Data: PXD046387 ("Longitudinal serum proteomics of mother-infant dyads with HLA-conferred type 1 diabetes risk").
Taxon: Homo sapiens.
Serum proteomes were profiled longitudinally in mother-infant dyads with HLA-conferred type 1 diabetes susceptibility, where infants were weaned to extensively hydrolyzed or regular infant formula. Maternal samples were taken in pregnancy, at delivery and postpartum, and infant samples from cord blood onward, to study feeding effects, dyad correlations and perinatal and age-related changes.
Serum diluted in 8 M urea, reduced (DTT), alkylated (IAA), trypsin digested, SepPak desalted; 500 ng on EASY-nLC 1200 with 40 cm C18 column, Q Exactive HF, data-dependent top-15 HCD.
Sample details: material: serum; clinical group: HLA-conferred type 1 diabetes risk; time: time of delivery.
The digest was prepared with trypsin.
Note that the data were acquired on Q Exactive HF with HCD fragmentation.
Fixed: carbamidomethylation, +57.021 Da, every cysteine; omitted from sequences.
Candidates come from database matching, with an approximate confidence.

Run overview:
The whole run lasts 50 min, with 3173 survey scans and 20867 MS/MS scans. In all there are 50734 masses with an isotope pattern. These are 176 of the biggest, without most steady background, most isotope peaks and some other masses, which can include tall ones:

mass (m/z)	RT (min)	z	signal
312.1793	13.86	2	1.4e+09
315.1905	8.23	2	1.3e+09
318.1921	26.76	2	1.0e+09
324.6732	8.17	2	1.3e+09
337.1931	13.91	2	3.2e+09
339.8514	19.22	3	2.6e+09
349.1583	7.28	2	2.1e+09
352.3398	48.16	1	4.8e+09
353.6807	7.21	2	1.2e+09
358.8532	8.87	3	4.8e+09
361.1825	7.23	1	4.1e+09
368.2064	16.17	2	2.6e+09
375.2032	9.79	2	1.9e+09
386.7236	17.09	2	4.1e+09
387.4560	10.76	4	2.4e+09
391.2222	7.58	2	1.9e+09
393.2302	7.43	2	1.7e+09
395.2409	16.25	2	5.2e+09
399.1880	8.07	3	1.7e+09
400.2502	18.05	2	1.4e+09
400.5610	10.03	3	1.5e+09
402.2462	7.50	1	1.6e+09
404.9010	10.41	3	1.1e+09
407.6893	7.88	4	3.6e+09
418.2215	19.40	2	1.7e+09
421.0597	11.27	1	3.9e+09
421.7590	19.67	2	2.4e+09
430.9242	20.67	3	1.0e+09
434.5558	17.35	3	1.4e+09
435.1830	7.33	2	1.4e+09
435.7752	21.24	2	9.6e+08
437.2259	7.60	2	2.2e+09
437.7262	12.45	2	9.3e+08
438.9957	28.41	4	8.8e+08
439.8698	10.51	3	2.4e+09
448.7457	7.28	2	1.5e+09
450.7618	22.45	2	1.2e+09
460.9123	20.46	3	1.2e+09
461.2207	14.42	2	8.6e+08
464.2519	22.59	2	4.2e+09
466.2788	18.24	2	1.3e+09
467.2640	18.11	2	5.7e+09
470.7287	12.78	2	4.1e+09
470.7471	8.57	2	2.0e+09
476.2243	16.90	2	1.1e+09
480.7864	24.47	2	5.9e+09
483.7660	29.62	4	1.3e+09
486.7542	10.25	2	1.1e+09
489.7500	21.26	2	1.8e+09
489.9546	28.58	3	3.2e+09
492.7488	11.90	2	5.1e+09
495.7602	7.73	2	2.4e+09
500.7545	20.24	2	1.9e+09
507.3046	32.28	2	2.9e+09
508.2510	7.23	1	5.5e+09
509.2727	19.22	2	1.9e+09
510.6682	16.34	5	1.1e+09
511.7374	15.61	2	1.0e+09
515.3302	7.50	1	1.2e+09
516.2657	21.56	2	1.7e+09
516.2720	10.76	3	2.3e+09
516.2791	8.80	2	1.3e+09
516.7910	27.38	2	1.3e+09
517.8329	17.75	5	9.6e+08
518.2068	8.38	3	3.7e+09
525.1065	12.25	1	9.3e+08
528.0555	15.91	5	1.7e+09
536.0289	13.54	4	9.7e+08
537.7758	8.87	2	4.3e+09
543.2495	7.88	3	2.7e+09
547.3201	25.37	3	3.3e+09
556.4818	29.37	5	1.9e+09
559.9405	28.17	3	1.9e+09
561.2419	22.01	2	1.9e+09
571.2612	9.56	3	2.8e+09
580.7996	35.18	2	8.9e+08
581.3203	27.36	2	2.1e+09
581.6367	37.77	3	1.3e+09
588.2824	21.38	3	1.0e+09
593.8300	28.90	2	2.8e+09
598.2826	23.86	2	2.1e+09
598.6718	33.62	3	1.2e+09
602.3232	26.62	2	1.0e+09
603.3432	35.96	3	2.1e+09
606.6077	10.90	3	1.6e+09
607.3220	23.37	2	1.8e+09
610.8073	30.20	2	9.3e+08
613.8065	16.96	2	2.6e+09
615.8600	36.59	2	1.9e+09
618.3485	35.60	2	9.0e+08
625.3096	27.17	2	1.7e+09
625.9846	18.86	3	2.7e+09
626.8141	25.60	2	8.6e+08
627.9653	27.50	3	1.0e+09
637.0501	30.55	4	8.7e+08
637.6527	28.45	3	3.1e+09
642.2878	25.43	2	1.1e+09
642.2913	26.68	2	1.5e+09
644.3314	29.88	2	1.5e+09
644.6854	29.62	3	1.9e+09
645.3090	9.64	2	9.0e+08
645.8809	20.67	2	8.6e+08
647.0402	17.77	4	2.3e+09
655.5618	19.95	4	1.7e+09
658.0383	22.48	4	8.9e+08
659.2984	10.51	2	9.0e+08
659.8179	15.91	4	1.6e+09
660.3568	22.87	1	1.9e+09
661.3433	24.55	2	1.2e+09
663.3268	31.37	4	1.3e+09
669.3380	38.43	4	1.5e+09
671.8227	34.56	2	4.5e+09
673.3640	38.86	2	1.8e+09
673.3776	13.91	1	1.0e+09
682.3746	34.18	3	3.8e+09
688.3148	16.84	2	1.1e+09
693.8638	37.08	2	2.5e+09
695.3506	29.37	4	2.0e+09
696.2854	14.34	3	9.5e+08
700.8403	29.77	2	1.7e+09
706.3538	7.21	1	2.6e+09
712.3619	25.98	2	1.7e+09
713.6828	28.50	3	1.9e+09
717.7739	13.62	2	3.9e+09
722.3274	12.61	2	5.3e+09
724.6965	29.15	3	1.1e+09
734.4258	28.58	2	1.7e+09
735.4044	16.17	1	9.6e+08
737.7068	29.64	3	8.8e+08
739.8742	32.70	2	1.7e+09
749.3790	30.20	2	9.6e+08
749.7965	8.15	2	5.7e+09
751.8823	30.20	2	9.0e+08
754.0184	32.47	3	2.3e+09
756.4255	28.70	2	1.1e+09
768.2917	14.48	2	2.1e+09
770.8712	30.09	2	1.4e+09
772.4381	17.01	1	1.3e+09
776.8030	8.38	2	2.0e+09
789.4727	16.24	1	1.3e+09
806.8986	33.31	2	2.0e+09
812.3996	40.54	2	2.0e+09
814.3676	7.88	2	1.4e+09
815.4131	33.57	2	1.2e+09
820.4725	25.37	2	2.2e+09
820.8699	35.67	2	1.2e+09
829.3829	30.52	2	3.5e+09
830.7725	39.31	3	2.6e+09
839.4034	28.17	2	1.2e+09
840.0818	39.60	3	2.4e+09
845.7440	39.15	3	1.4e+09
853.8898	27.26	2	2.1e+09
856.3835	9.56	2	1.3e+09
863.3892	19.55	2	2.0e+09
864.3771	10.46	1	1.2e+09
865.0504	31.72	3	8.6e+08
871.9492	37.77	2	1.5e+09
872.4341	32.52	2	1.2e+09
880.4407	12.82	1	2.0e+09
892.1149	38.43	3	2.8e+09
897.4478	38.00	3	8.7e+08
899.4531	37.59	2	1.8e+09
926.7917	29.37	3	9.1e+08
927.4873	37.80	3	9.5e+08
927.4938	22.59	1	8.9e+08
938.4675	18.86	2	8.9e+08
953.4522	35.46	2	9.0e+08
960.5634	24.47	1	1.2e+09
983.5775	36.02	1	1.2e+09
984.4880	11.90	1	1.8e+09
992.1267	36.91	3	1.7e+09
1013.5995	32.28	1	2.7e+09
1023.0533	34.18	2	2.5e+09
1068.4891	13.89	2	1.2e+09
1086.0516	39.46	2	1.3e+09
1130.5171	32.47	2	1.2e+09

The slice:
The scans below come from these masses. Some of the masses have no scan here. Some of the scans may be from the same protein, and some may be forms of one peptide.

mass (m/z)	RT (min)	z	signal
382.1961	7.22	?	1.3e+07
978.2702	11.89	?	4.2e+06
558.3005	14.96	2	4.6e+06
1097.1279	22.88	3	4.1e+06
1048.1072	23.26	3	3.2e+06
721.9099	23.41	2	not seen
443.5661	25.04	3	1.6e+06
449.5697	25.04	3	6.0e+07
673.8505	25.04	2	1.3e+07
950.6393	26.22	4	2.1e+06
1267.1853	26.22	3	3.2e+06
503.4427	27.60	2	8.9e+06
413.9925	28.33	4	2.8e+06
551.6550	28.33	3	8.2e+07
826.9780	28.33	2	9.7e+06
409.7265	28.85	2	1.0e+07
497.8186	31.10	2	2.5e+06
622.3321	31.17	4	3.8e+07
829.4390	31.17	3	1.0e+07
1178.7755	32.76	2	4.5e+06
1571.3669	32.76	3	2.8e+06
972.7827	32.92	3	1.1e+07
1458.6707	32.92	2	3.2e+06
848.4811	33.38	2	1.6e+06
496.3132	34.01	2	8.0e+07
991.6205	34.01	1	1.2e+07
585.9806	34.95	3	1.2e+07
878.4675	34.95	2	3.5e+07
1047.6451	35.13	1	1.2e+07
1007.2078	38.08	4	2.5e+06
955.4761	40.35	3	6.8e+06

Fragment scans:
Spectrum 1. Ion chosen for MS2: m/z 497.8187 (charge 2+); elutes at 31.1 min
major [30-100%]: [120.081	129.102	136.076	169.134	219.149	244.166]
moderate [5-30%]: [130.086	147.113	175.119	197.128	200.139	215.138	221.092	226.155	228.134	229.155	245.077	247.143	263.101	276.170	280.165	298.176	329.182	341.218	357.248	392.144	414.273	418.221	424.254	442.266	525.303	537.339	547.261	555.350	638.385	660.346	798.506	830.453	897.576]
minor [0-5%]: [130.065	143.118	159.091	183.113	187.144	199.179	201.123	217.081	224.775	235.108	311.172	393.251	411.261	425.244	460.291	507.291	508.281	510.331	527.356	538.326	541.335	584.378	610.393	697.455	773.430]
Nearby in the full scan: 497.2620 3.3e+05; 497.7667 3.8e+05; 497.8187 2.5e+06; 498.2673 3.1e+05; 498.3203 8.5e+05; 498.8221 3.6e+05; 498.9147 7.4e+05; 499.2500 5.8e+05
Best match: PVTLNLLPK - high
Protein: Pregnancy-specific beta-1-glycoprotein 1 (PSG1, P11464) (or a close relative)
Labelled peaks: 147.113 -> y1, 244.166 -> y2, 357.248 -> y3, 584.378 -> y5, 697.455 -> y6, 798.506 -> y7, 897.576 -> y8, 197.128 -> b2, 298.176 -> b3, 411.261 -> b4, 525.303 -> b5, 638.385 -> b6, 129.102 -> y1-H2O, 130.086 -> y1-NH3, 226.155 -> y2-H2O, 280.165 -> b3-H2O, 393.251 -> b4-H2O, 507.291 -> b5-H2O, 508.281 -> b5-NH3, 169.134 -> a2, 610.393 -> a6, 311.172 -> int TLN-H2O, 329.182 -> int TLN, 341.218 -> int LNL, 442.266 -> int TLNL

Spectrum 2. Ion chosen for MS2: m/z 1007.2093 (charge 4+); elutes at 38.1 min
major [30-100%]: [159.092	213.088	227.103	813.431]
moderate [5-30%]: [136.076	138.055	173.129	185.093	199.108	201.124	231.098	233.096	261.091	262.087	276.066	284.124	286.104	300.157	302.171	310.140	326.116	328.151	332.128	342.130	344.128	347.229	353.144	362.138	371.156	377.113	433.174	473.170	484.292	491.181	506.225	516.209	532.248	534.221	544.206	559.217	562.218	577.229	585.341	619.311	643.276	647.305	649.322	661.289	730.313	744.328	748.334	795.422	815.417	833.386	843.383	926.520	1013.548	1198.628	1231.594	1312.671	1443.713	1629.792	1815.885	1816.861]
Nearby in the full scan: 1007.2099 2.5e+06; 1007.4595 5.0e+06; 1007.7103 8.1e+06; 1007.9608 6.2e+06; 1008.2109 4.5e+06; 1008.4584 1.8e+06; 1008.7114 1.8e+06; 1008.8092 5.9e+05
Best match: ETMEAVSLTCDPETPDASYLWWMNGQSLPMTHSLK - high
Protein: Pregnancy-specific beta-1-glycoprotein 1 (PSG1, P11464)
Labelled peaks: 347.229 -> y3, 484.292 -> y4, 585.341 -> y5, 813.431 -> y7, 926.520 -> y8, 1013.548 -> y9, 1198.628 -> y11, 1312.671 -> y12, 1443.713 -> y13, 1629.792 -> y14, 1815.885 -> y15, 1231.594 -> y21++, 231.098 -> b2, 362.138 -> b3, 491.181 -> b4, 562.218 -> b5, 661.289 -> b6, 795.422 -> y7-H2O, 213.088 -> b2-H2O, 344.128 -> b3-H2O, 473.170 -> b4-H2O, 544.206 -> b5-H2O, 643.276 -> b6-H2O, 730.313 -> b7-H2O, 534.221 -> a5, 173.129 -> int SL-CO, 199.108 -> int TP, 201.124 -> int SL, 227.103 -> int PE, 233.096 -> int TM, 261.091 -> int ME, 262.087 -> int TC, 276.066 -> int CD, 284.124 -> int PDA, 300.157 -> int EAV, 302.171 -> int SLT, 310.140 -> int PET-H2O, 328.151 -> int PET, 332.128 -> int MEA, 342.130 -> int DPE, 371.156 -> int PDAS, 377.113 -> int TCD, 433.174 -> int TMEA, 647.305 -> int PDASYL, 136.076 -> Y immonium, 159.092 -> W immonium

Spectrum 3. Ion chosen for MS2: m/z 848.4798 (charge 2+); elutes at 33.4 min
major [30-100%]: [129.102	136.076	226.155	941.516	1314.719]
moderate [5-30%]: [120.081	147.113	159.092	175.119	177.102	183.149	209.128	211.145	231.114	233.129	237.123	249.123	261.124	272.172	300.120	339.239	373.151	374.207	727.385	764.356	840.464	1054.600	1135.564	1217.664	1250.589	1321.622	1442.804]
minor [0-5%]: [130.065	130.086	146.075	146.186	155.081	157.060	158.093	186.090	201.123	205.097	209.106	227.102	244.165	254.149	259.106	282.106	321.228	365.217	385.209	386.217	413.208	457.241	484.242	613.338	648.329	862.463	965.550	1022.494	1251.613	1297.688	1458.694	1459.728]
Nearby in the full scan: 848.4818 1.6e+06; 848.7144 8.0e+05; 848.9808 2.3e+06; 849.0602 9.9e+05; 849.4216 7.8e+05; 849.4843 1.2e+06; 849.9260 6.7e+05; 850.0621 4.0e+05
Best match: (carb)-LPKPYITINNLNPR - fairly high
Protein: Pregnancy-specific beta-1-glycoprotein 1 (PSG1, P11464) (or a close relative)
Labelled peaks: 175.119 -> y1, 272.172 -> y2, 386.217 -> y3, 613.338 -> y5, 727.385 -> y6, 840.464 -> y7, 941.516 -> y8, 1054.600 -> y9, 1217.664 -> y10, 1314.719 -> y11, 1442.804 -> y12, 254.149 -> b2, 158.093 -> y1-NH3, 1297.688 -> y11-NH3, 365.217 -> b3-NH3, 129.102 -> a1, 226.155 -> a2, 233.129 -> int PY-CO, 261.124 -> int PY, 374.207 -> int PYI, 136.076 -> Y immonium

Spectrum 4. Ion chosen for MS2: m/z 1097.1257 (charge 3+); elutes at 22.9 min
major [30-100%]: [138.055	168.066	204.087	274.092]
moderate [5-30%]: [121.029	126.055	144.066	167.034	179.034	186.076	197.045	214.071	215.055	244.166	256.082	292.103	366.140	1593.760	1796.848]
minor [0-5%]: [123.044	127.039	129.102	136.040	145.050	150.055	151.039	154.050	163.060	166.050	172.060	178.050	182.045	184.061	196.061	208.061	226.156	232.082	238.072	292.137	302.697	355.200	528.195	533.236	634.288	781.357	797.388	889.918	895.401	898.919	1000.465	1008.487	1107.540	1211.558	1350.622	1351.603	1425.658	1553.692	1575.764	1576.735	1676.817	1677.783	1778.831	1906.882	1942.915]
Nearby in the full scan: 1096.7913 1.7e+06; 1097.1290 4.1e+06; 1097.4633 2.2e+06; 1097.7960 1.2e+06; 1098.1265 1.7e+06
Best match: ENKDVLN(HexNAc3Hex4Fuc1NeuAc1)FTCEPK selected as M+1 - fairly high
Protein: Pregnancy-specific beta-1-glycoprotein 1 (PSG1, P11464) (or a close relative)
Labelled peaks: 244.166 -> y2, 533.236 -> y4, 634.288 -> y5, 781.357 -> y6, 895.401 -> y7, 1008.487 -> y8, 1107.540 -> y9, 1350.622 -> b11, 129.102 -> y1-H2O, 226.156 -> y2-H2O, 355.200 -> y3-H2O, 138.055 -> HexNAc fragment, 144.066 -> HexNAc fragment, 168.066 -> HexNAc-2H2O, 186.076 -> HexNAc-H2O, 204.087 -> HexNAc, 274.092 -> NeuAc-H2O, 292.103 -> NeuAc, 366.140 -> HexHexNAc, 528.195 -> Hex2HexNAc, 797.388 -> Y0++, 898.919 -> Y1++, 1000.465 -> Y2++, 1593.760 -> Y0, 1796.848 -> Y1, 1942.915 -> Y1+Fuc

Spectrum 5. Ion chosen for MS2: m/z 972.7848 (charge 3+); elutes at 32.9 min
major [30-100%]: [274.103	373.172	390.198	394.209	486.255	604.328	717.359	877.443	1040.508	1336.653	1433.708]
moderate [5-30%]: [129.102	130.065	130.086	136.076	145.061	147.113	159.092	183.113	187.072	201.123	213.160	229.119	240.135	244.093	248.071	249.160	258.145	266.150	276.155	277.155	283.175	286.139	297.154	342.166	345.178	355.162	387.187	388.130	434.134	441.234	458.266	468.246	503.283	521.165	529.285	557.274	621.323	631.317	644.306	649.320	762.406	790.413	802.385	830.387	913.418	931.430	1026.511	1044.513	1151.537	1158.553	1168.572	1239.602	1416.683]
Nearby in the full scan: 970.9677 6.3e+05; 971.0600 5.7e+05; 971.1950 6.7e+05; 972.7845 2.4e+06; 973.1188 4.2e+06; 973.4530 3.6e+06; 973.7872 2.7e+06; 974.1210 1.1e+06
Best match: SGEVLYLSCSADSNPPAQYSWTINEK - high
Protein: Pregnancy-specific beta-1-glycoprotein 1 (PSG1, P11464)
Labelled peaks: 147.113 -> y1, 276.155 -> y2, 390.198 -> y3, 503.283 -> y4, 604.328 -> y5, 790.413 -> y6, 877.443 -> y7, 1040.508 -> y8, 1168.572 -> y9, 1239.602 -> y10, 1336.653 -> y11, 1433.708 -> y12, 717.359 -> y12++, 145.061 -> b2, 274.103 -> b3, 373.172 -> b4, 486.255 -> b5, 649.320 -> b6, 762.406 -> b7, 129.102 -> y1-H2O, 130.086 -> y1-NH3, 258.145 -> y2-H2O, 1151.537 -> y9-NH3, 1416.683 -> y12-NH3, 355.162 -> b4-H2O, 468.246 -> b5-H2O, 345.178 -> a4, 621.323 -> a6, 183.113 -> int LS-H2O, 187.072 -> int GE, 201.123 -> int LS, 213.160 -> int VL, 229.119 -> int EV, 244.093 -> int NE, 248.071 -> int SC, 249.160 -> int LY-CO, 266.150 -> int PPA, 277.155 -> int LY, 286.139 -> int GEV, 297.154 -> int PAQ, 394.209 -> int PPAQ, 434.134 -> int CSAD, 557.274 -> int PPAQY, 644.306 -> int PPAQYS, 136.076 -> Y immonium, 159.092 -> W immonium

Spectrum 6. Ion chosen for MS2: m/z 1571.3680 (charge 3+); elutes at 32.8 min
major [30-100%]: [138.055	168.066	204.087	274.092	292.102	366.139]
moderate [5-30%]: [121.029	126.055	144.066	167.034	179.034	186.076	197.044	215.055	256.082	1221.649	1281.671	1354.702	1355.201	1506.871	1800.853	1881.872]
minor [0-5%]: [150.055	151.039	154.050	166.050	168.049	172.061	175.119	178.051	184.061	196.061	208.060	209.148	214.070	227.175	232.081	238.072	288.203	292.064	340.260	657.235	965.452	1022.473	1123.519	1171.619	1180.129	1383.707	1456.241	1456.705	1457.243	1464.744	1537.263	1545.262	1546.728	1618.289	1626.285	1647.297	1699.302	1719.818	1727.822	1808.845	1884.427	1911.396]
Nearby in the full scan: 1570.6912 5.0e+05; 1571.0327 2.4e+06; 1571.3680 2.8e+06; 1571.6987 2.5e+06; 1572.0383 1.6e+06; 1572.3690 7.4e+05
Best match: ILILPSVTRN(HexNAc4Hex5Fuc1NeuAc2)ETGPYQCEIR selected as M+2 - fairly high
Protein: Pregnancy-specific beta-1-glycoprotein 1 (PSG1, P11464) (or a close relative)
Labelled peaks: 175.119 -> y1, 288.203 -> y2, 965.452 -> y7, 1022.473 -> y8, 1123.519 -> y9, 227.175 -> b2, 340.260 -> b3, 138.055 -> HexNAc fragment, 144.066 -> HexNAc fragment, 168.066 -> HexNAc-2H2O, 186.076 -> HexNAc-H2O, 204.087 -> HexNAc, 274.092 -> NeuAc-H2O, 292.102 -> NeuAc, 366.139 -> HexHexNAc, 657.235 -> HexHexNAcNeuAc, 1180.129 -> Y0++, 1281.671 -> Y1++, 1354.702 -> Y1+Fuc++, 1456.241 -> Y2+Fuc++, 1545.262 -> Y4++, 1626.285 -> Y5++, 1355.201 -> Y1+Fuc++ iso1

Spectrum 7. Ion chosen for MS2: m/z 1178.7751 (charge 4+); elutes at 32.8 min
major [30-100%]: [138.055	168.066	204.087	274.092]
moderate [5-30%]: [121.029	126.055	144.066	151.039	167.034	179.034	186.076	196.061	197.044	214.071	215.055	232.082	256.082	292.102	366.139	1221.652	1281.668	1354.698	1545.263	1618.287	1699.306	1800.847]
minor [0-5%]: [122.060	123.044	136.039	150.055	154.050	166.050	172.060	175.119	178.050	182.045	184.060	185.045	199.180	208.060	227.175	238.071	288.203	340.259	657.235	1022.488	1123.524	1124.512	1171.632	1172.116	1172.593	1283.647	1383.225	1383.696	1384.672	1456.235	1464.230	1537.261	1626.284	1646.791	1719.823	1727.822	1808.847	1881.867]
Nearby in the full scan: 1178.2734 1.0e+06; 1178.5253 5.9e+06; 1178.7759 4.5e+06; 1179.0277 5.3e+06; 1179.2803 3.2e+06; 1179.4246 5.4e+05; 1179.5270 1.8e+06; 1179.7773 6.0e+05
Best match: ILILPSVTRN(HexNAc4Hex5Fuc1NeuAc2)ETGPYQCEIR selected as M+2 - fairly high
Protein: Pregnancy-specific beta-1-glycoprotein 1 (PSG1, P11464) (or a close relative)
Labelled peaks: 175.119 -> y1, 288.203 -> y2, 1123.524 -> y9, 227.175 -> b2, 340.259 -> b3, 199.180 -> a2, 138.055 -> HexNAc fragment, 144.066 -> HexNAc fragment, 168.066 -> HexNAc-2H2O, 186.076 -> HexNAc-H2O, 204.087 -> HexNAc, 274.092 -> NeuAc-H2O, 292.102 -> NeuAc, 366.139 -> HexHexNAc, 657.235 -> HexHexNAcNeuAc, 1281.668 -> Y1++, 1354.698 -> Y1+Fuc++, 1456.235 -> Y2+Fuc++, 1464.230 -> Y3++, 1545.263 -> Y4++, 1626.284 -> Y5++

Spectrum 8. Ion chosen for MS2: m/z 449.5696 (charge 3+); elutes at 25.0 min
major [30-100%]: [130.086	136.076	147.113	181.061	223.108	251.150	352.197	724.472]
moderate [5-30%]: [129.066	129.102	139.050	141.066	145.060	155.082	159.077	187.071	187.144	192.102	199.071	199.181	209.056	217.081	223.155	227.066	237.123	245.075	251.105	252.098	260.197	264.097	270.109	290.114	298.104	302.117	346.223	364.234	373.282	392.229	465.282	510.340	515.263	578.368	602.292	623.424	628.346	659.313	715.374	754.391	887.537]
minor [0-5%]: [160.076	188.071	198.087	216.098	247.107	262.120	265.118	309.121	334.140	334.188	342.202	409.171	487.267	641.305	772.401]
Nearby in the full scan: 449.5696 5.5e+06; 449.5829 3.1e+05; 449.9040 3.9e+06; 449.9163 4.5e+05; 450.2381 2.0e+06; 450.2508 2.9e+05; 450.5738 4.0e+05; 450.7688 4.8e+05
Best match: EDAGSYTLHIIK - high
Protein: Pregnancy-specific beta-1-glycoprotein 1 (PSG1, P11464) (or a close relative)
Labelled peaks: 147.113 -> y1, 260.197 -> y2, 373.282 -> y3, 187.144 -> y3++, 510.340 -> y4, 623.424 -> y5, 724.472 -> y6, 887.537 -> y7, 245.075 -> b2, 129.102 -> y1-H2O, 130.086 -> y1-NH3, 227.066 -> b2-H2O, 298.104 -> b3-H2O, 217.081 -> a2, 198.087 -> int AGS-H2O, 216.098 -> int AGS, 334.188 -> int TLH-H2O, 352.197 -> int TLH, 364.234 -> int LHI, 409.171 -> int GSYT, 465.282 -> int TLHI, 515.263 -> int YTLH, 136.076 -> Y immonium

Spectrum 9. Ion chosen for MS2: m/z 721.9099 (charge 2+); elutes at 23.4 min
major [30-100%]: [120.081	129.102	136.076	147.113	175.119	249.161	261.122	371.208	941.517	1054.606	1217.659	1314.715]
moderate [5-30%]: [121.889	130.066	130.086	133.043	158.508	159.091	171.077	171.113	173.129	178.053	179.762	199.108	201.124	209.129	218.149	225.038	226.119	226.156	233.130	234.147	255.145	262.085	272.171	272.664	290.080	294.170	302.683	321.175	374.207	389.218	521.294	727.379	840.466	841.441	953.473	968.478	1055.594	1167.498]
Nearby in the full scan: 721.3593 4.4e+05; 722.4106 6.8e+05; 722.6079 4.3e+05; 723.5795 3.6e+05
Compared with scan 3, this peptide measures about 253.14 Da lighter. Recurring here: that scan's y1, y2, y6, y7, y8, y9, y10 and y11.
Best match: KPYITINNLNPR - high
Protein: Pregnancy-specific beta-1-glycoprotein 1 (PSG1, P11464) (or a close relative)
Labelled peaks: 175.119 -> y1, 272.171 -> y2, 727.379 -> y6, 840.466 -> y7, 941.517 -> y8, 1054.606 -> y9, 1217.659 -> y10, 1314.715 -> y11, 226.156 -> b2, 389.218 -> b3, 255.145 -> y2-NH3, 209.129 -> b2-NH3, 371.208 -> b3-H2O, 233.130 -> int PY-CO, 261.122 -> int PY, 374.207 -> int PYI, 136.076 -> Y immonium

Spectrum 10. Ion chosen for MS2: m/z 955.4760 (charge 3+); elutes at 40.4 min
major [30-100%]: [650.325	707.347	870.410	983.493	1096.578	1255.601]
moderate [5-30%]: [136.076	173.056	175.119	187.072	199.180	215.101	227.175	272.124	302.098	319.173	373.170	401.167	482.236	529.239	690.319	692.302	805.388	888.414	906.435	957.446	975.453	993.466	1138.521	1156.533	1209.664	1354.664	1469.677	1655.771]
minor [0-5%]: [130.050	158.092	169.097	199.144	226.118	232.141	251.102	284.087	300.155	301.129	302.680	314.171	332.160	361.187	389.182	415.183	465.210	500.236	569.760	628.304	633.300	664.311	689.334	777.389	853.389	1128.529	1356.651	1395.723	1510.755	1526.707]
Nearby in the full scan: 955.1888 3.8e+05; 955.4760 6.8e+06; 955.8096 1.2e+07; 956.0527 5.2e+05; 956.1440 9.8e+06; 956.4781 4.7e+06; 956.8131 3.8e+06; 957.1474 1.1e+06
Best match: DLYHYITSYVVDGEIIIYGPAYSGR - high
Protein: Pregnancy-specific beta-1-glycoprotein 1 (PSG1, P11464)
Labelled peaks: 175.119 -> y1, 232.141 -> y2, 319.173 -> y3, 482.236 -> y4, 650.325 -> y6, 707.347 -> y7, 870.410 -> y8, 983.493 -> y9, 1096.578 -> y10, 1209.664 -> y11, 1395.723 -> y13, 1510.755 -> y14, 529.239 -> b4, 692.302 -> b5, 805.388 -> b6, 906.435 -> b7, 993.466 -> b8, 1156.533 -> b9, 1255.601 -> b10, 628.304 -> b10++, 1354.664 -> b11, 1526.707 -> b13, 1655.771 -> b14, 158.092 -> y1-NH3, 465.210 -> y4-NH3, 633.300 -> y6-NH3, 689.334 -> y7-H2O, 690.319 -> y7-NH3, 853.389 -> y8-NH3, 975.453 -> b8-H2O, 1138.521 -> b9-H2O, 569.760 -> b9-H2O++, 664.311 -> a5, 777.389 -> a6, 1128.529 -> a9, 169.097 -> int PA, 173.056 -> int DG, 187.072 -> int GE, 199.144 -> int VV, 199.180 -> int II-CO, 215.101 -> int VD, 226.118 -> int GPA, 227.175 -> int II, 251.102 -> int SY, 272.124 -> int VDG, 284.087 -> int DGE-H2O, 300.155 -> int GEI, 301.129 -> int YH, 302.098 -> int DGE, 314.171 -> int VVD, 332.160 -> int PAY, 389.182 -> int YGPA, 401.167 -> int VDGE, 415.183 -> int DGEI, 136.076 -> Y immonium

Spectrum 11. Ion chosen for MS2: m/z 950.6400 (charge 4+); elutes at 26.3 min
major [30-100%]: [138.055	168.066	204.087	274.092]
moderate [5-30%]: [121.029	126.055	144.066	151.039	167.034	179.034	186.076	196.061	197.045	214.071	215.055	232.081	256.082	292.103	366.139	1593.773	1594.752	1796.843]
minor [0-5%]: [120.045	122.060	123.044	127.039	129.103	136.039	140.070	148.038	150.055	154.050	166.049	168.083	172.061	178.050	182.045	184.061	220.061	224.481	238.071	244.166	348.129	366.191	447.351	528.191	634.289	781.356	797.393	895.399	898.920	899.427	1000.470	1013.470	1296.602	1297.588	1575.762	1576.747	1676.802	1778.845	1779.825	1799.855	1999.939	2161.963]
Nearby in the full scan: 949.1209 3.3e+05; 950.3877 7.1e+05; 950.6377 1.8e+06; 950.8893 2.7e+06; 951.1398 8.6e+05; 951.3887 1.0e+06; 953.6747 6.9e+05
Best match: ENKDVLN(HexNAc4Hex5NeuAc2)FTCEPK selected as M+1 - fairly high
Protein: Pregnancy-specific beta-1-glycoprotein 1 (PSG1, P11464) (or a close relative)
Labelled peaks: 244.166 -> y2, 634.289 -> y5, 781.356 -> y6, 895.399 -> y7, 129.103 -> y1-H2O, 138.055 -> HexNAc fragment, 144.066 -> HexNAc fragment, 168.066 -> HexNAc-2H2O, 186.076 -> HexNAc-H2O, 204.087 -> HexNAc, 274.092 -> NeuAc-H2O, 292.103 -> NeuAc, 366.139 -> HexHexNAc, 528.191 -> Hex2HexNAc, 797.393 -> Y0++, 898.920 -> Y1++, 1000.470 -> Y2++, 1593.773 -> Y0, 1796.843 -> Y1, 1999.939 -> Y2, 2161.963 -> Y3, 899.427 -> Y1++ iso1

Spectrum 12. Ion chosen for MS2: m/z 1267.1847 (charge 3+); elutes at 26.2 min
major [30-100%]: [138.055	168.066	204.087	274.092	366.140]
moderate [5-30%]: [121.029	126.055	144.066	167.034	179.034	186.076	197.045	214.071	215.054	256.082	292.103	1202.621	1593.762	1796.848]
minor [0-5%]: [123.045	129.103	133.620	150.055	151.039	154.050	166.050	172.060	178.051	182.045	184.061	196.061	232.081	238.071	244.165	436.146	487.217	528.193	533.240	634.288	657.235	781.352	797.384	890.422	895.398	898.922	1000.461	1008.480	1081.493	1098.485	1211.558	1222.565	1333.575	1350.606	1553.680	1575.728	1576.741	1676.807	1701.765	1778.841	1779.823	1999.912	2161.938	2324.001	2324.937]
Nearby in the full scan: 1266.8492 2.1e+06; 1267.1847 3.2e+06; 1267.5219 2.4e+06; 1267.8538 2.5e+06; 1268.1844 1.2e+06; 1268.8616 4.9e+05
Best match: ENKDVLN(HexNAc4Hex5NeuAc2)FTCEPK selected as M+1 - fairly high
Protein: Pregnancy-specific beta-1-glycoprotein 1 (PSG1, P11464) (or a close relative)
Labelled peaks: 244.165 -> y2, 533.240 -> y4, 634.288 -> y5, 781.352 -> y6, 895.398 -> y7, 1008.480 -> y8, 1222.565 -> y10, 487.217 -> b4, 1350.606 -> b11, 129.103 -> y1-H2O, 1333.575 -> b11-NH3, 138.055 -> HexNAc fragment, 144.066 -> HexNAc fragment, 168.066 -> HexNAc-2H2O, 186.076 -> HexNAc-H2O, 204.087 -> HexNAc, 274.092 -> NeuAc-H2O, 292.103 -> NeuAc, 366.140 -> HexHexNAc, 528.193 -> Hex2HexNAc, 657.235 -> HexHexNAcNeuAc, 797.384 -> Y0++, 898.922 -> Y1++, 1000.461 -> Y2++, 1081.493 -> Y3++, 1593.762 -> Y0, 1796.848 -> Y1, 1999.912 -> Y2, 2161.938 -> Y3, 2324.001 -> Y4

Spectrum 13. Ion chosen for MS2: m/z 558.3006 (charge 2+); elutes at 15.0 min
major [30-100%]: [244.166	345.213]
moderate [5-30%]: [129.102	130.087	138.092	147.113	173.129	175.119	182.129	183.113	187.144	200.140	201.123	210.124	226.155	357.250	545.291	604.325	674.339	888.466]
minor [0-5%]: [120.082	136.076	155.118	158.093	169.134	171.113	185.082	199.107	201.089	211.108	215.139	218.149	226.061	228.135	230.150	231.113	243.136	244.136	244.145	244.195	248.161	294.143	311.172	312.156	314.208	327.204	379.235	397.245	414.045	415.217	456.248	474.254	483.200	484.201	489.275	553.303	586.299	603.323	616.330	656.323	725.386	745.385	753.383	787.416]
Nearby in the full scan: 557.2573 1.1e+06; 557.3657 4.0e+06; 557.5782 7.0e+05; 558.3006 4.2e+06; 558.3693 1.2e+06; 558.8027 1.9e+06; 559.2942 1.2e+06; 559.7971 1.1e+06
Best match: QVTIEAEPTK - high
Protein: Pregnancy-specific beta-1-glycoprotein 1 (PSG1, P11464) (or a close relative)
Labelled peaks: 147.113 -> y1, 248.161 -> y2, 345.213 -> y3, 474.254 -> y4, 545.291 -> y5, 674.339 -> y6, 787.416 -> y7, 888.466 -> y8, 228.135 -> b2, 129.102 -> y1-H2O, 130.087 -> y1-NH3, 230.150 -> y2-H2O, 327.204 -> y3-H2O, 456.248 -> y4-H2O, 656.323 -> y6-H2O, 210.124 -> b2-H2O, 211.108 -> b2-NH3, 311.172 -> b3-H2O, 312.156 -> b3-NH3, 553.303 -> b5-H2O, 753.383 -> b7-H2O, 200.140 -> a2, 314.208 -> int VTI, 415.217 -> int TIEA

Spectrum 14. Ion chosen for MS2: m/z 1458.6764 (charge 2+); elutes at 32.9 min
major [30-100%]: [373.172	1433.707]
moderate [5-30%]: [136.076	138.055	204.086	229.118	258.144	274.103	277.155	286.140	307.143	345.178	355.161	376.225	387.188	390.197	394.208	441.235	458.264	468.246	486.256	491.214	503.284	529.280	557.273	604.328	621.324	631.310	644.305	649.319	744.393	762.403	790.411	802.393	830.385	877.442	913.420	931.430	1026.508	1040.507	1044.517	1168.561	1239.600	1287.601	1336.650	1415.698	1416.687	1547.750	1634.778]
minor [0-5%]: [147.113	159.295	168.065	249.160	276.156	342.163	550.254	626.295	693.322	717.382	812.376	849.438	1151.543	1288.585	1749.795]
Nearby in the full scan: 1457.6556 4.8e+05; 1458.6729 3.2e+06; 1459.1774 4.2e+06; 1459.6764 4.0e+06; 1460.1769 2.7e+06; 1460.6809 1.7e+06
The same neutral mass as scan 5, at another charge and at about the same time. Shared peaks include that scan's y5, y6, y7, y8, y9, y10, y11 and y12.
Best match: SGEVLYLSCSADSNPPAQYSWTINEK - high
Protein: Pregnancy-specific beta-1-glycoprotein 1 (PSG1, P11464)
Labelled peaks: 147.113 -> y1, 276.156 -> y2, 390.197 -> y3, 503.284 -> y4, 604.328 -> y5, 790.411 -> y6, 877.442 -> y7, 1040.507 -> y8, 1168.561 -> y9, 1239.600 -> y10, 1336.650 -> y11, 1433.707 -> y12, 1547.750 -> y13, 1634.778 -> y14, 1749.795 -> y15, 274.103 -> b3, 373.172 -> b4, 486.256 -> b5, 649.319 -> b6, 762.403 -> b7, 849.438 -> b8, 258.144 -> y2-H2O, 1151.543 -> y9-NH3, 1415.698 -> y12-H2O, 1416.687 -> y12-NH3, 355.161 -> b4-H2O, 468.246 -> b5-H2O, 631.310 -> b6-H2O, 744.393 -> b7-H2O, 345.178 -> a4, 458.264 -> a5, 621.324 -> a6, 229.118 -> int EV, 249.160 -> int LY-CO, 277.155 -> int LY, 286.140 -> int GEV, 376.225 -> int VLY, 394.208 -> int PPAQ, 557.273 -> int PPAQY, 644.305 -> int PPAQYS, 136.076 -> Y immonium

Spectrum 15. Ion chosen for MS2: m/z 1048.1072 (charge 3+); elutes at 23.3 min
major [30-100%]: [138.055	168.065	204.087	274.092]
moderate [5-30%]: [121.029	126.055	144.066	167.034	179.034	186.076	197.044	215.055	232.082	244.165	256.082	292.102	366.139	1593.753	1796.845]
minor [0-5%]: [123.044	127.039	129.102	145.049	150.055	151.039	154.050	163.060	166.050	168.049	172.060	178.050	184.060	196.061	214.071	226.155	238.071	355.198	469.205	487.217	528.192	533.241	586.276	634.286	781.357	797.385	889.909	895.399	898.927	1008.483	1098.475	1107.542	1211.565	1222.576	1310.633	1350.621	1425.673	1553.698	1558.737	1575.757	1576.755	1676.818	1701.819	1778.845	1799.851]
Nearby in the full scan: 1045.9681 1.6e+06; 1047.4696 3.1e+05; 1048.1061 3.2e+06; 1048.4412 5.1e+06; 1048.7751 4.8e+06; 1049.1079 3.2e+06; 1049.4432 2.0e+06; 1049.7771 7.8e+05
Best match: ENKDVLN(HexNAc3Hex4NeuAc1)FTCEPK - fairly high
Protein: Pregnancy-specific beta-1-glycoprotein 1 (PSG1, P11464) (or a close relative)
Labelled peaks: 244.165 -> y2, 533.241 -> y4, 634.286 -> y5, 781.357 -> y6, 895.399 -> y7, 1008.483 -> y8, 1107.542 -> y9, 1222.576 -> y10, 487.217 -> b4, 586.276 -> b5, 129.102 -> y1-H2O, 226.155 -> y2-H2O, 355.198 -> y3-H2O, 469.205 -> b4-H2O, 138.055 -> HexNAc fragment, 144.066 -> HexNAc fragment, 168.065 -> HexNAc-2H2O, 186.076 -> HexNAc-H2O, 204.087 -> HexNAc, 274.092 -> NeuAc-H2O, 292.102 -> NeuAc, 366.139 -> HexHexNAc, 528.192 -> Hex2HexNAc, 797.385 -> Y0++, 898.927 -> Y1++, 1593.753 -> Y0, 1796.845 -> Y1

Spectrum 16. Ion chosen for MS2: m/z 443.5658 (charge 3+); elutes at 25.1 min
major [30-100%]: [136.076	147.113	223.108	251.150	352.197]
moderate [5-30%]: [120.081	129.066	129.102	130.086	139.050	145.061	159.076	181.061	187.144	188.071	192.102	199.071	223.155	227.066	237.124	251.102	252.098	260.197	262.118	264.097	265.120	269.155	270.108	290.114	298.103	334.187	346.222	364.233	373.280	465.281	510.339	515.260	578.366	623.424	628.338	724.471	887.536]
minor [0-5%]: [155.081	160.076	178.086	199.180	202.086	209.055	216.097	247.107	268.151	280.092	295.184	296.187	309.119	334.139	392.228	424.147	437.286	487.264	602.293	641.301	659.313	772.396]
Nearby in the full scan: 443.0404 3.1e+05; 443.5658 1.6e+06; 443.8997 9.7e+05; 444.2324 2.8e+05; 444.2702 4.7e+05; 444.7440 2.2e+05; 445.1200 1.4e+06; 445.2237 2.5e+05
Against scan 8, this peptide measures about 18.01 Da lighter. The peaks in common include scan 8's y1, y2, y3, y3++, y4, y5, y6 and y7. Moved by the same mass: that scan's b2 to 227.066.
Best match: (pyro)-EDAGSYTLHIIK - medium
Protein: Pregnancy-specific beta-1-glycoprotein 1 (PSG1, P11464) (or a close relative), if the peptide is right
Labelled peaks: 147.113 -> y1, 260.197 -> y2, 373.280 -> y3, 187.144 -> y3++, 510.339 -> y4, 623.424 -> y5, 724.471 -> y6, 887.536 -> y7, 227.066 -> b2, 298.103 -> b3, 129.102 -> y1-H2O, 130.086 -> y1-NH3, 209.055 -> b2-H2O, 280.092 -> b3-H2O, 424.147 -> b5-H2O, 199.071 -> a2, 270.108 -> a3, 129.066 -> int AG, 145.061 -> int GS, 216.097 -> int AGS, 223.108 -> int SY-CO, 223.155 -> int LH-CO, 237.124 -> int YT-CO, 247.107 -> int YT-H2O, 251.102 -> int SY, 251.150 -> int LH, 265.120 -> int YT, 334.187 -> int TLH-H2O, 352.197 -> int TLH, 364.233 -> int LHI, 465.281 -> int TLHI, 515.260 -> int YTLH, 136.076 -> Y immonium

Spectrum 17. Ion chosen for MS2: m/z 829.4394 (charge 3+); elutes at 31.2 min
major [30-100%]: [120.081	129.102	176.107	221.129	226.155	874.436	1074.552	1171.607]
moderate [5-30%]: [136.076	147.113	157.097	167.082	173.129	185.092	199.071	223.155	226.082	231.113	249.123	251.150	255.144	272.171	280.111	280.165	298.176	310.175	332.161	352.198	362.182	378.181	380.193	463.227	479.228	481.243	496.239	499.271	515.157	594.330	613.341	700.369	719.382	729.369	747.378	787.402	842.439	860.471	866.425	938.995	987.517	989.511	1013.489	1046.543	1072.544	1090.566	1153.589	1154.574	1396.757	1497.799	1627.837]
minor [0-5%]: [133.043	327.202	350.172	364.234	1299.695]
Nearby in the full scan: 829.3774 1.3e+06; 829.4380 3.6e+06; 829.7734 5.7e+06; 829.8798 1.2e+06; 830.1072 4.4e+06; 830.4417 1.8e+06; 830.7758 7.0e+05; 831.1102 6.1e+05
Best match: FTFTLHLETPKPSISSSNLNPR - high
Protein: Pregnancy-specific beta-1-glycoprotein 1 (PSG1, P11464) (or a close relative)
Labelled peaks: 272.171 -> y2, 613.341 -> y5, 700.369 -> y6, 787.402 -> y7, 874.436 -> y8, 987.517 -> y9, 1074.552 -> y10, 1171.607 -> y11, 1299.695 -> y12, 1396.757 -> y13, 1497.799 -> y14, 938.995 -> y17++, 249.123 -> b2, 747.378 -> b6, 860.471 -> b7, 989.511 -> b8, 1090.566 -> b9, 255.144 -> y2-NH3, 1153.589 -> y11-H2O, 1154.574 -> y11-NH3, 231.113 -> b2-H2O, 378.181 -> b3-H2O, 479.228 -> b4-H2O, 729.369 -> b6-H2O, 842.439 -> b7-H2O, 1072.544 -> b9-H2O, 221.129 -> a2, 719.382 -> a6, 157.097 -> int PS-CO, 167.082 -> int PS-H2O, 185.092 -> int PS, 223.155 -> int LH-CO, 226.155 -> int PK, 251.150 -> int LH, 280.165 -> int PSI-H2O, 298.176 -> int PSI, 327.202 -> int TPK, 332.161 -> int TFT-H2O, 350.172 -> int TFT, 352.198 -> int TLH, 362.182 -> int HLE-H2O, 364.234 -> int LHL, 380.193 -> int HLE, 481.243 -> int HLET, 120.081 -> F immonium

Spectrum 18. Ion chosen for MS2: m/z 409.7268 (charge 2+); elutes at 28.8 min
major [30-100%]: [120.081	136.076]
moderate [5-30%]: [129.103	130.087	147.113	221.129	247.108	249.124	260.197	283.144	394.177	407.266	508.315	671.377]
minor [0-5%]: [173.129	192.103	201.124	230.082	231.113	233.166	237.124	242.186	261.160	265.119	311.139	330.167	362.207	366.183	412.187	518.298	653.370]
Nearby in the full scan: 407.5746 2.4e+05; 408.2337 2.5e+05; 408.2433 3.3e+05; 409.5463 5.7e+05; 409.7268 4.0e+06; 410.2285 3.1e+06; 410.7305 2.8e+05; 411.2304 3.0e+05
Best match: unknown

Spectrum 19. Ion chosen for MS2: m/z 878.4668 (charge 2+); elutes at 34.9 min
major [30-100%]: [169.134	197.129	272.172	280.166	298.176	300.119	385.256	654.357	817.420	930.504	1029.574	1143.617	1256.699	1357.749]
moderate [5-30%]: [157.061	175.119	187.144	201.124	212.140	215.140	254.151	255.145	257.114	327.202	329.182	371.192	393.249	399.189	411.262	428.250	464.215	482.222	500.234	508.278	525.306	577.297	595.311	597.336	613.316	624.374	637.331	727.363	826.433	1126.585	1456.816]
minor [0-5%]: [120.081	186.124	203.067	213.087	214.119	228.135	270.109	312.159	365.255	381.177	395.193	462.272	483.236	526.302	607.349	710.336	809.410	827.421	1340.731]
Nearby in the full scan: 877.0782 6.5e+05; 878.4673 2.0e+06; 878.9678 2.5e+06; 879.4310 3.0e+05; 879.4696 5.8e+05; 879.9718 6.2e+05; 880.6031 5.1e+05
Best match: SDPVTLNVLYGPDLPR - high
Protein: Pregnancy-specific beta-1-glycoprotein 1 (PSG1, P11464) (or a close relative)
Labelled peaks: 175.119 -> y1, 272.172 -> y2, 385.256 -> y3, 597.336 -> y5, 654.357 -> y6, 817.420 -> y7, 930.504 -> y8, 1029.574 -> y9, 1143.617 -> y10, 1256.699 -> y11, 1357.749 -> y12, 1456.816 -> y13, 203.067 -> b2, 300.119 -> b3, 399.189 -> b4, 500.234 -> b5, 613.316 -> b6, 727.363 -> b7, 826.433 -> b8, 255.145 -> y2-NH3, 637.331 -> y6-NH3, 1126.585 -> y10-NH3, 1340.731 -> y12-NH3, 381.177 -> b4-H2O, 482.222 -> b5-H2O, 595.311 -> b6-H2O, 710.336 -> b7-NH3, 809.410 -> b8-NH3, 371.192 -> a4, 169.134 -> int PV-CO, 186.124 -> int NV-CO, 187.144 -> int TL-CO, 197.129 -> int PV, 201.124 -> int VT, 213.087 -> int DP, 214.119 -> int NV, 215.140 -> int TL, 228.135 -> int LN, 270.109 -> int GPD, 280.166 -> int PVT-H2O, 298.176 -> int PVT, 327.202 -> int LNV, 329.182 -> int TLN, 411.262 -> int PVTL, 428.250 -> int VTLN, 525.306 -> int PVTLN, 624.374 -> int PVTLNV

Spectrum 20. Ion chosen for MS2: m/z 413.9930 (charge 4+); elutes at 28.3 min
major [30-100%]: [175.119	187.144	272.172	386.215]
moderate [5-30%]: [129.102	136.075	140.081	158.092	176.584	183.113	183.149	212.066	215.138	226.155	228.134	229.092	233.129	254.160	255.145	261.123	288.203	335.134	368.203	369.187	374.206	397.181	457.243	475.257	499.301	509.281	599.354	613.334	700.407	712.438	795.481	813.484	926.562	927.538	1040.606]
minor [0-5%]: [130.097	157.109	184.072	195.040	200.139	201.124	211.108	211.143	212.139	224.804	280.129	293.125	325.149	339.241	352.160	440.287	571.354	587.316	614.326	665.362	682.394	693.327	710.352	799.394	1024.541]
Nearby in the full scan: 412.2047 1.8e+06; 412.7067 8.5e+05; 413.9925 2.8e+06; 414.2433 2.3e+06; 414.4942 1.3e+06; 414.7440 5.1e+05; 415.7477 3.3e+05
Compared with scan 3, this peptide measures about 43.00 Da lighter. Recurring here: that scan's y1, y2, y3 and y5. Moved by the same mass: that scan's b2 to 211.143.
Best match: LPKPYITINNLNPR - high
Protein: Pregnancy-specific beta-1-glycoprotein 1 (PSG1, P11464) (or a close relative)
Labelled peaks: 175.119 -> y1, 272.172 -> y2, 386.215 -> y3, 499.301 -> y4, 613.334 -> y5, 211.143 -> b2, 339.241 -> b3, 599.354 -> b5, 712.438 -> b6, 813.484 -> b7, 926.562 -> b8, 1040.606 -> b9, 157.109 -> y1-H2O, 158.092 -> y1-NH3, 254.160 -> y2-H2O, 255.145 -> y2-NH3, 368.203 -> y3-H2O, 369.187 -> y3-NH3, 710.352 -> y6-NH3, 795.481 -> b7-H2O, 682.394 -> b12-H2O++, 183.149 -> a2, 187.144 -> int IT-CO, 200.139 -> int IN-CO, 215.138 -> int IT, 226.155 -> int PK, 228.134 -> int IN, 229.092 -> int NN, 233.129 -> int PY-CO, 261.123 -> int PY, 374.206 -> int PYI, 475.257 -> int PYIT, 136.075 -> Y immonium

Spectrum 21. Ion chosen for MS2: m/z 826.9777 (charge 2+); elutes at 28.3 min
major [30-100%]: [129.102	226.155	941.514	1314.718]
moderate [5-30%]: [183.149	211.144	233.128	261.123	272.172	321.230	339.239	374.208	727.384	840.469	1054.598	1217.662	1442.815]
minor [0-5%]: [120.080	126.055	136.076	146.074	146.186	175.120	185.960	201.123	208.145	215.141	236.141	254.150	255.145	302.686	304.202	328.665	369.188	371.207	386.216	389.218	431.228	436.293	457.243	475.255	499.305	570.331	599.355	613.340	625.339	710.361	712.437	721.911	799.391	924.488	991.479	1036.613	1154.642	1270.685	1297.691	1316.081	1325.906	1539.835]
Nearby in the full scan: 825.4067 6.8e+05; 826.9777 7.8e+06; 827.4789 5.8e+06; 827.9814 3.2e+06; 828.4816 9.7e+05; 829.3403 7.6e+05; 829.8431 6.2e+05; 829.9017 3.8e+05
Same neutral mass as scan 20, in a different charge state and at about the same time. Recurring here: scan 20's b3, b5, b6, y1, y2, y3, y4 and y5.
Best match: LPKPYITINNLNPR - high
Protein: Pregnancy-specific beta-1-glycoprotein 1 (PSG1, P11464) (or a close relative)
Labelled peaks: 175.120 -> y1, 272.172 -> y2, 386.216 -> y3, 499.305 -> y4, 613.340 -> y5, 727.384 -> y6, 840.469 -> y7, 941.514 -> y8, 1054.598 -> y9, 1217.662 -> y10, 1314.718 -> y11, 1442.815 -> y12, 721.911 -> y12++, 211.144 -> b2, 339.239 -> b3, 436.293 -> b4, 599.355 -> b5, 712.437 -> b6, 1154.642 -> b10, 255.145 -> y2-NH3, 369.188 -> y3-NH3, 710.361 -> y6-NH3, 924.488 -> y8-NH3, 1297.691 -> y11-NH3, 321.230 -> b3-H2O, 183.149 -> a2, 215.141 -> int IT, 226.155 -> int PK, 233.128 -> int PY-CO, 261.123 -> int PY, 374.208 -> int PYI, 389.218 -> int KPY, 475.255 -> int PYIT, 136.076 -> Y immonium

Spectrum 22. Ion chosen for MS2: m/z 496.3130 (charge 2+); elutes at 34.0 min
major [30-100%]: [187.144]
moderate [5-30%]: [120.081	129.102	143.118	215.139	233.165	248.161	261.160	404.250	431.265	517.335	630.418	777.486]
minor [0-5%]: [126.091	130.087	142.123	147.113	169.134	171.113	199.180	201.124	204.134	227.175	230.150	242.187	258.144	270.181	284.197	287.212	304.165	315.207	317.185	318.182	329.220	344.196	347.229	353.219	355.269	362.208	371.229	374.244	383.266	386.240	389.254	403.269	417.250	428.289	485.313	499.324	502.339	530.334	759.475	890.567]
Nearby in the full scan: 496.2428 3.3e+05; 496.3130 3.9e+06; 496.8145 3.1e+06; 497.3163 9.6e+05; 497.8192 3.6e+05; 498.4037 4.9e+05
Best match: TLFLLGVTK - high
Protein: Pregnancy-specific beta-1-glycoprotein 1 (PSG1, P11464) (or a close relative)
Labelled peaks: 147.113 -> y1, 248.161 -> y2, 347.229 -> y3, 404.250 -> y4, 517.335 -> y5, 630.418 -> y6, 777.486 -> y7, 890.567 -> y8, 215.139 -> b2, 362.208 -> b3, 129.102 -> y1-H2O, 130.087 -> y1-NH3, 230.150 -> y2-H2O, 329.220 -> y3-H2O, 386.240 -> y4-H2O, 499.324 -> y5-H2O, 759.475 -> y7-H2O, 344.196 -> b3-H2O, 187.144 -> a2, 143.118 -> int LG-CO, 171.113 -> int LG, 199.180 -> int LL-CO, 201.124 -> int VT, 227.175 -> int LL, 233.165 -> int LF-CO, 258.144 -> int GVT, 261.160 -> int LF, 270.181 -> int LGV, 284.197 -> int LLG, 371.229 -> int LGVT, 374.244 -> int LFL, 383.266 -> int LLGV, 431.265 -> int FLLG, 120.081 -> F immonium

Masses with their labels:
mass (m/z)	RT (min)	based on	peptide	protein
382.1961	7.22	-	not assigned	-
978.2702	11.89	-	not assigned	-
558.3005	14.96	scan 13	QVTIEAEPTK	PSG1 (or a close relative)
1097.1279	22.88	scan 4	ENKDVLN(HexNAc3Hex4Fuc1NeuAc1)FTCEPK selected as M+1	PSG1 (or a close relative)
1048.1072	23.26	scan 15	ENKDVLN(HexNAc3Hex4NeuAc1)FTCEPK	PSG1 (or a close relative)
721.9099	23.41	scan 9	KPYITINNLNPR	PSG1 (or a close relative)
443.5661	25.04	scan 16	(pyro)-EDAGSYTLHIIK (uncertain)	PSG1 (or a close relative), if the peptide is right
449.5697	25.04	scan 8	EDAGSYTLHIIK	PSG1 (or a close relative)
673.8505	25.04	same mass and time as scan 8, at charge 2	EDAGSYTLHIIK	PSG1 (or a close relative)
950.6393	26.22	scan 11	ENKDVLN(HexNAc4Hex5NeuAc2)FTCEPK selected as M+1	PSG1 (or a close relative)
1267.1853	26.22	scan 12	ENKDVLN(HexNAc4Hex5NeuAc2)FTCEPK selected as M+1	PSG1 (or a close relative)
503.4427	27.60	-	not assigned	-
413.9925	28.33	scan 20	LPKPYITINNLNPR	PSG1 (or a close relative)
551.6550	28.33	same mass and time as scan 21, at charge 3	LPKPYITINNLNPR	PSG1 (or a close relative)
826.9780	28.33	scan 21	LPKPYITINNLNPR	PSG1 (or a close relative)
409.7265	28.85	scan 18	not assigned	-
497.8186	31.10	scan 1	PVTLNLLPK	PSG1 (or a close relative)
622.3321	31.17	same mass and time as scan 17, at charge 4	FTFTLHLETPKPSISSSNLNPR	PSG1 (or a close relative)
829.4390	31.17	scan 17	FTFTLHLETPKPSISSSNLNPR	PSG1 (or a close relative)
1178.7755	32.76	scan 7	ILILPSVTRN(HexNAc4Hex5Fuc1NeuAc2)ETGPYQCEIR selected as M+2	PSG1 (or a close relative)
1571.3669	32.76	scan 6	ILILPSVTRN(HexNAc4Hex5Fuc1NeuAc2)ETGPYQCEIR selected as M+2	PSG1 (or a close relative)
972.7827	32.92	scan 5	SGEVLYLSCSADSNPPAQYSWTINEK	PSG1
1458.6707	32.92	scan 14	SGEVLYLSCSADSNPPAQYSWTINEK	PSG1
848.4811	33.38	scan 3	(carb)-LPKPYITINNLNPR	PSG1 (or a close relative)
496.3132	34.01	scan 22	TLFLLGVTK	PSG1 (or a close relative)
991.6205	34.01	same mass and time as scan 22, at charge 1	TLFLLGVTK	PSG1 (or a close relative)
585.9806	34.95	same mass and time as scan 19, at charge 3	SDPVTLNVLYGPDLPR	PSG1 (or a close relative)
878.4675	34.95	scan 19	SDPVTLNVLYGPDLPR	PSG1 (or a close relative)
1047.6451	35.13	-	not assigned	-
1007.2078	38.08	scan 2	ETMEAVSLTCDPETPDASYLWWMNGQSLPMTHSLK	PSG1
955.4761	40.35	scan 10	DLYHYITSYVVDGEIIIYGPAYSGR	PSG1

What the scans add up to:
- Scans 1, 2, 3, 4, 5, 6, 7, 8, 9, 10, 11, 12, 13, 14, 15, 17, 19, 20, 21 and 22: 13 peptides of Pregnancy-specific beta-1-glycoprotein 1 (PSG1, P11464). These scans cover residues 35-44, 74-98, 115-126, 138-194, 201-209, 230-265, 294-313, 321-336 and 346-371 of its 419 residues. 10 of the peptides could also come from a close relative. Scan 16 may belong here too.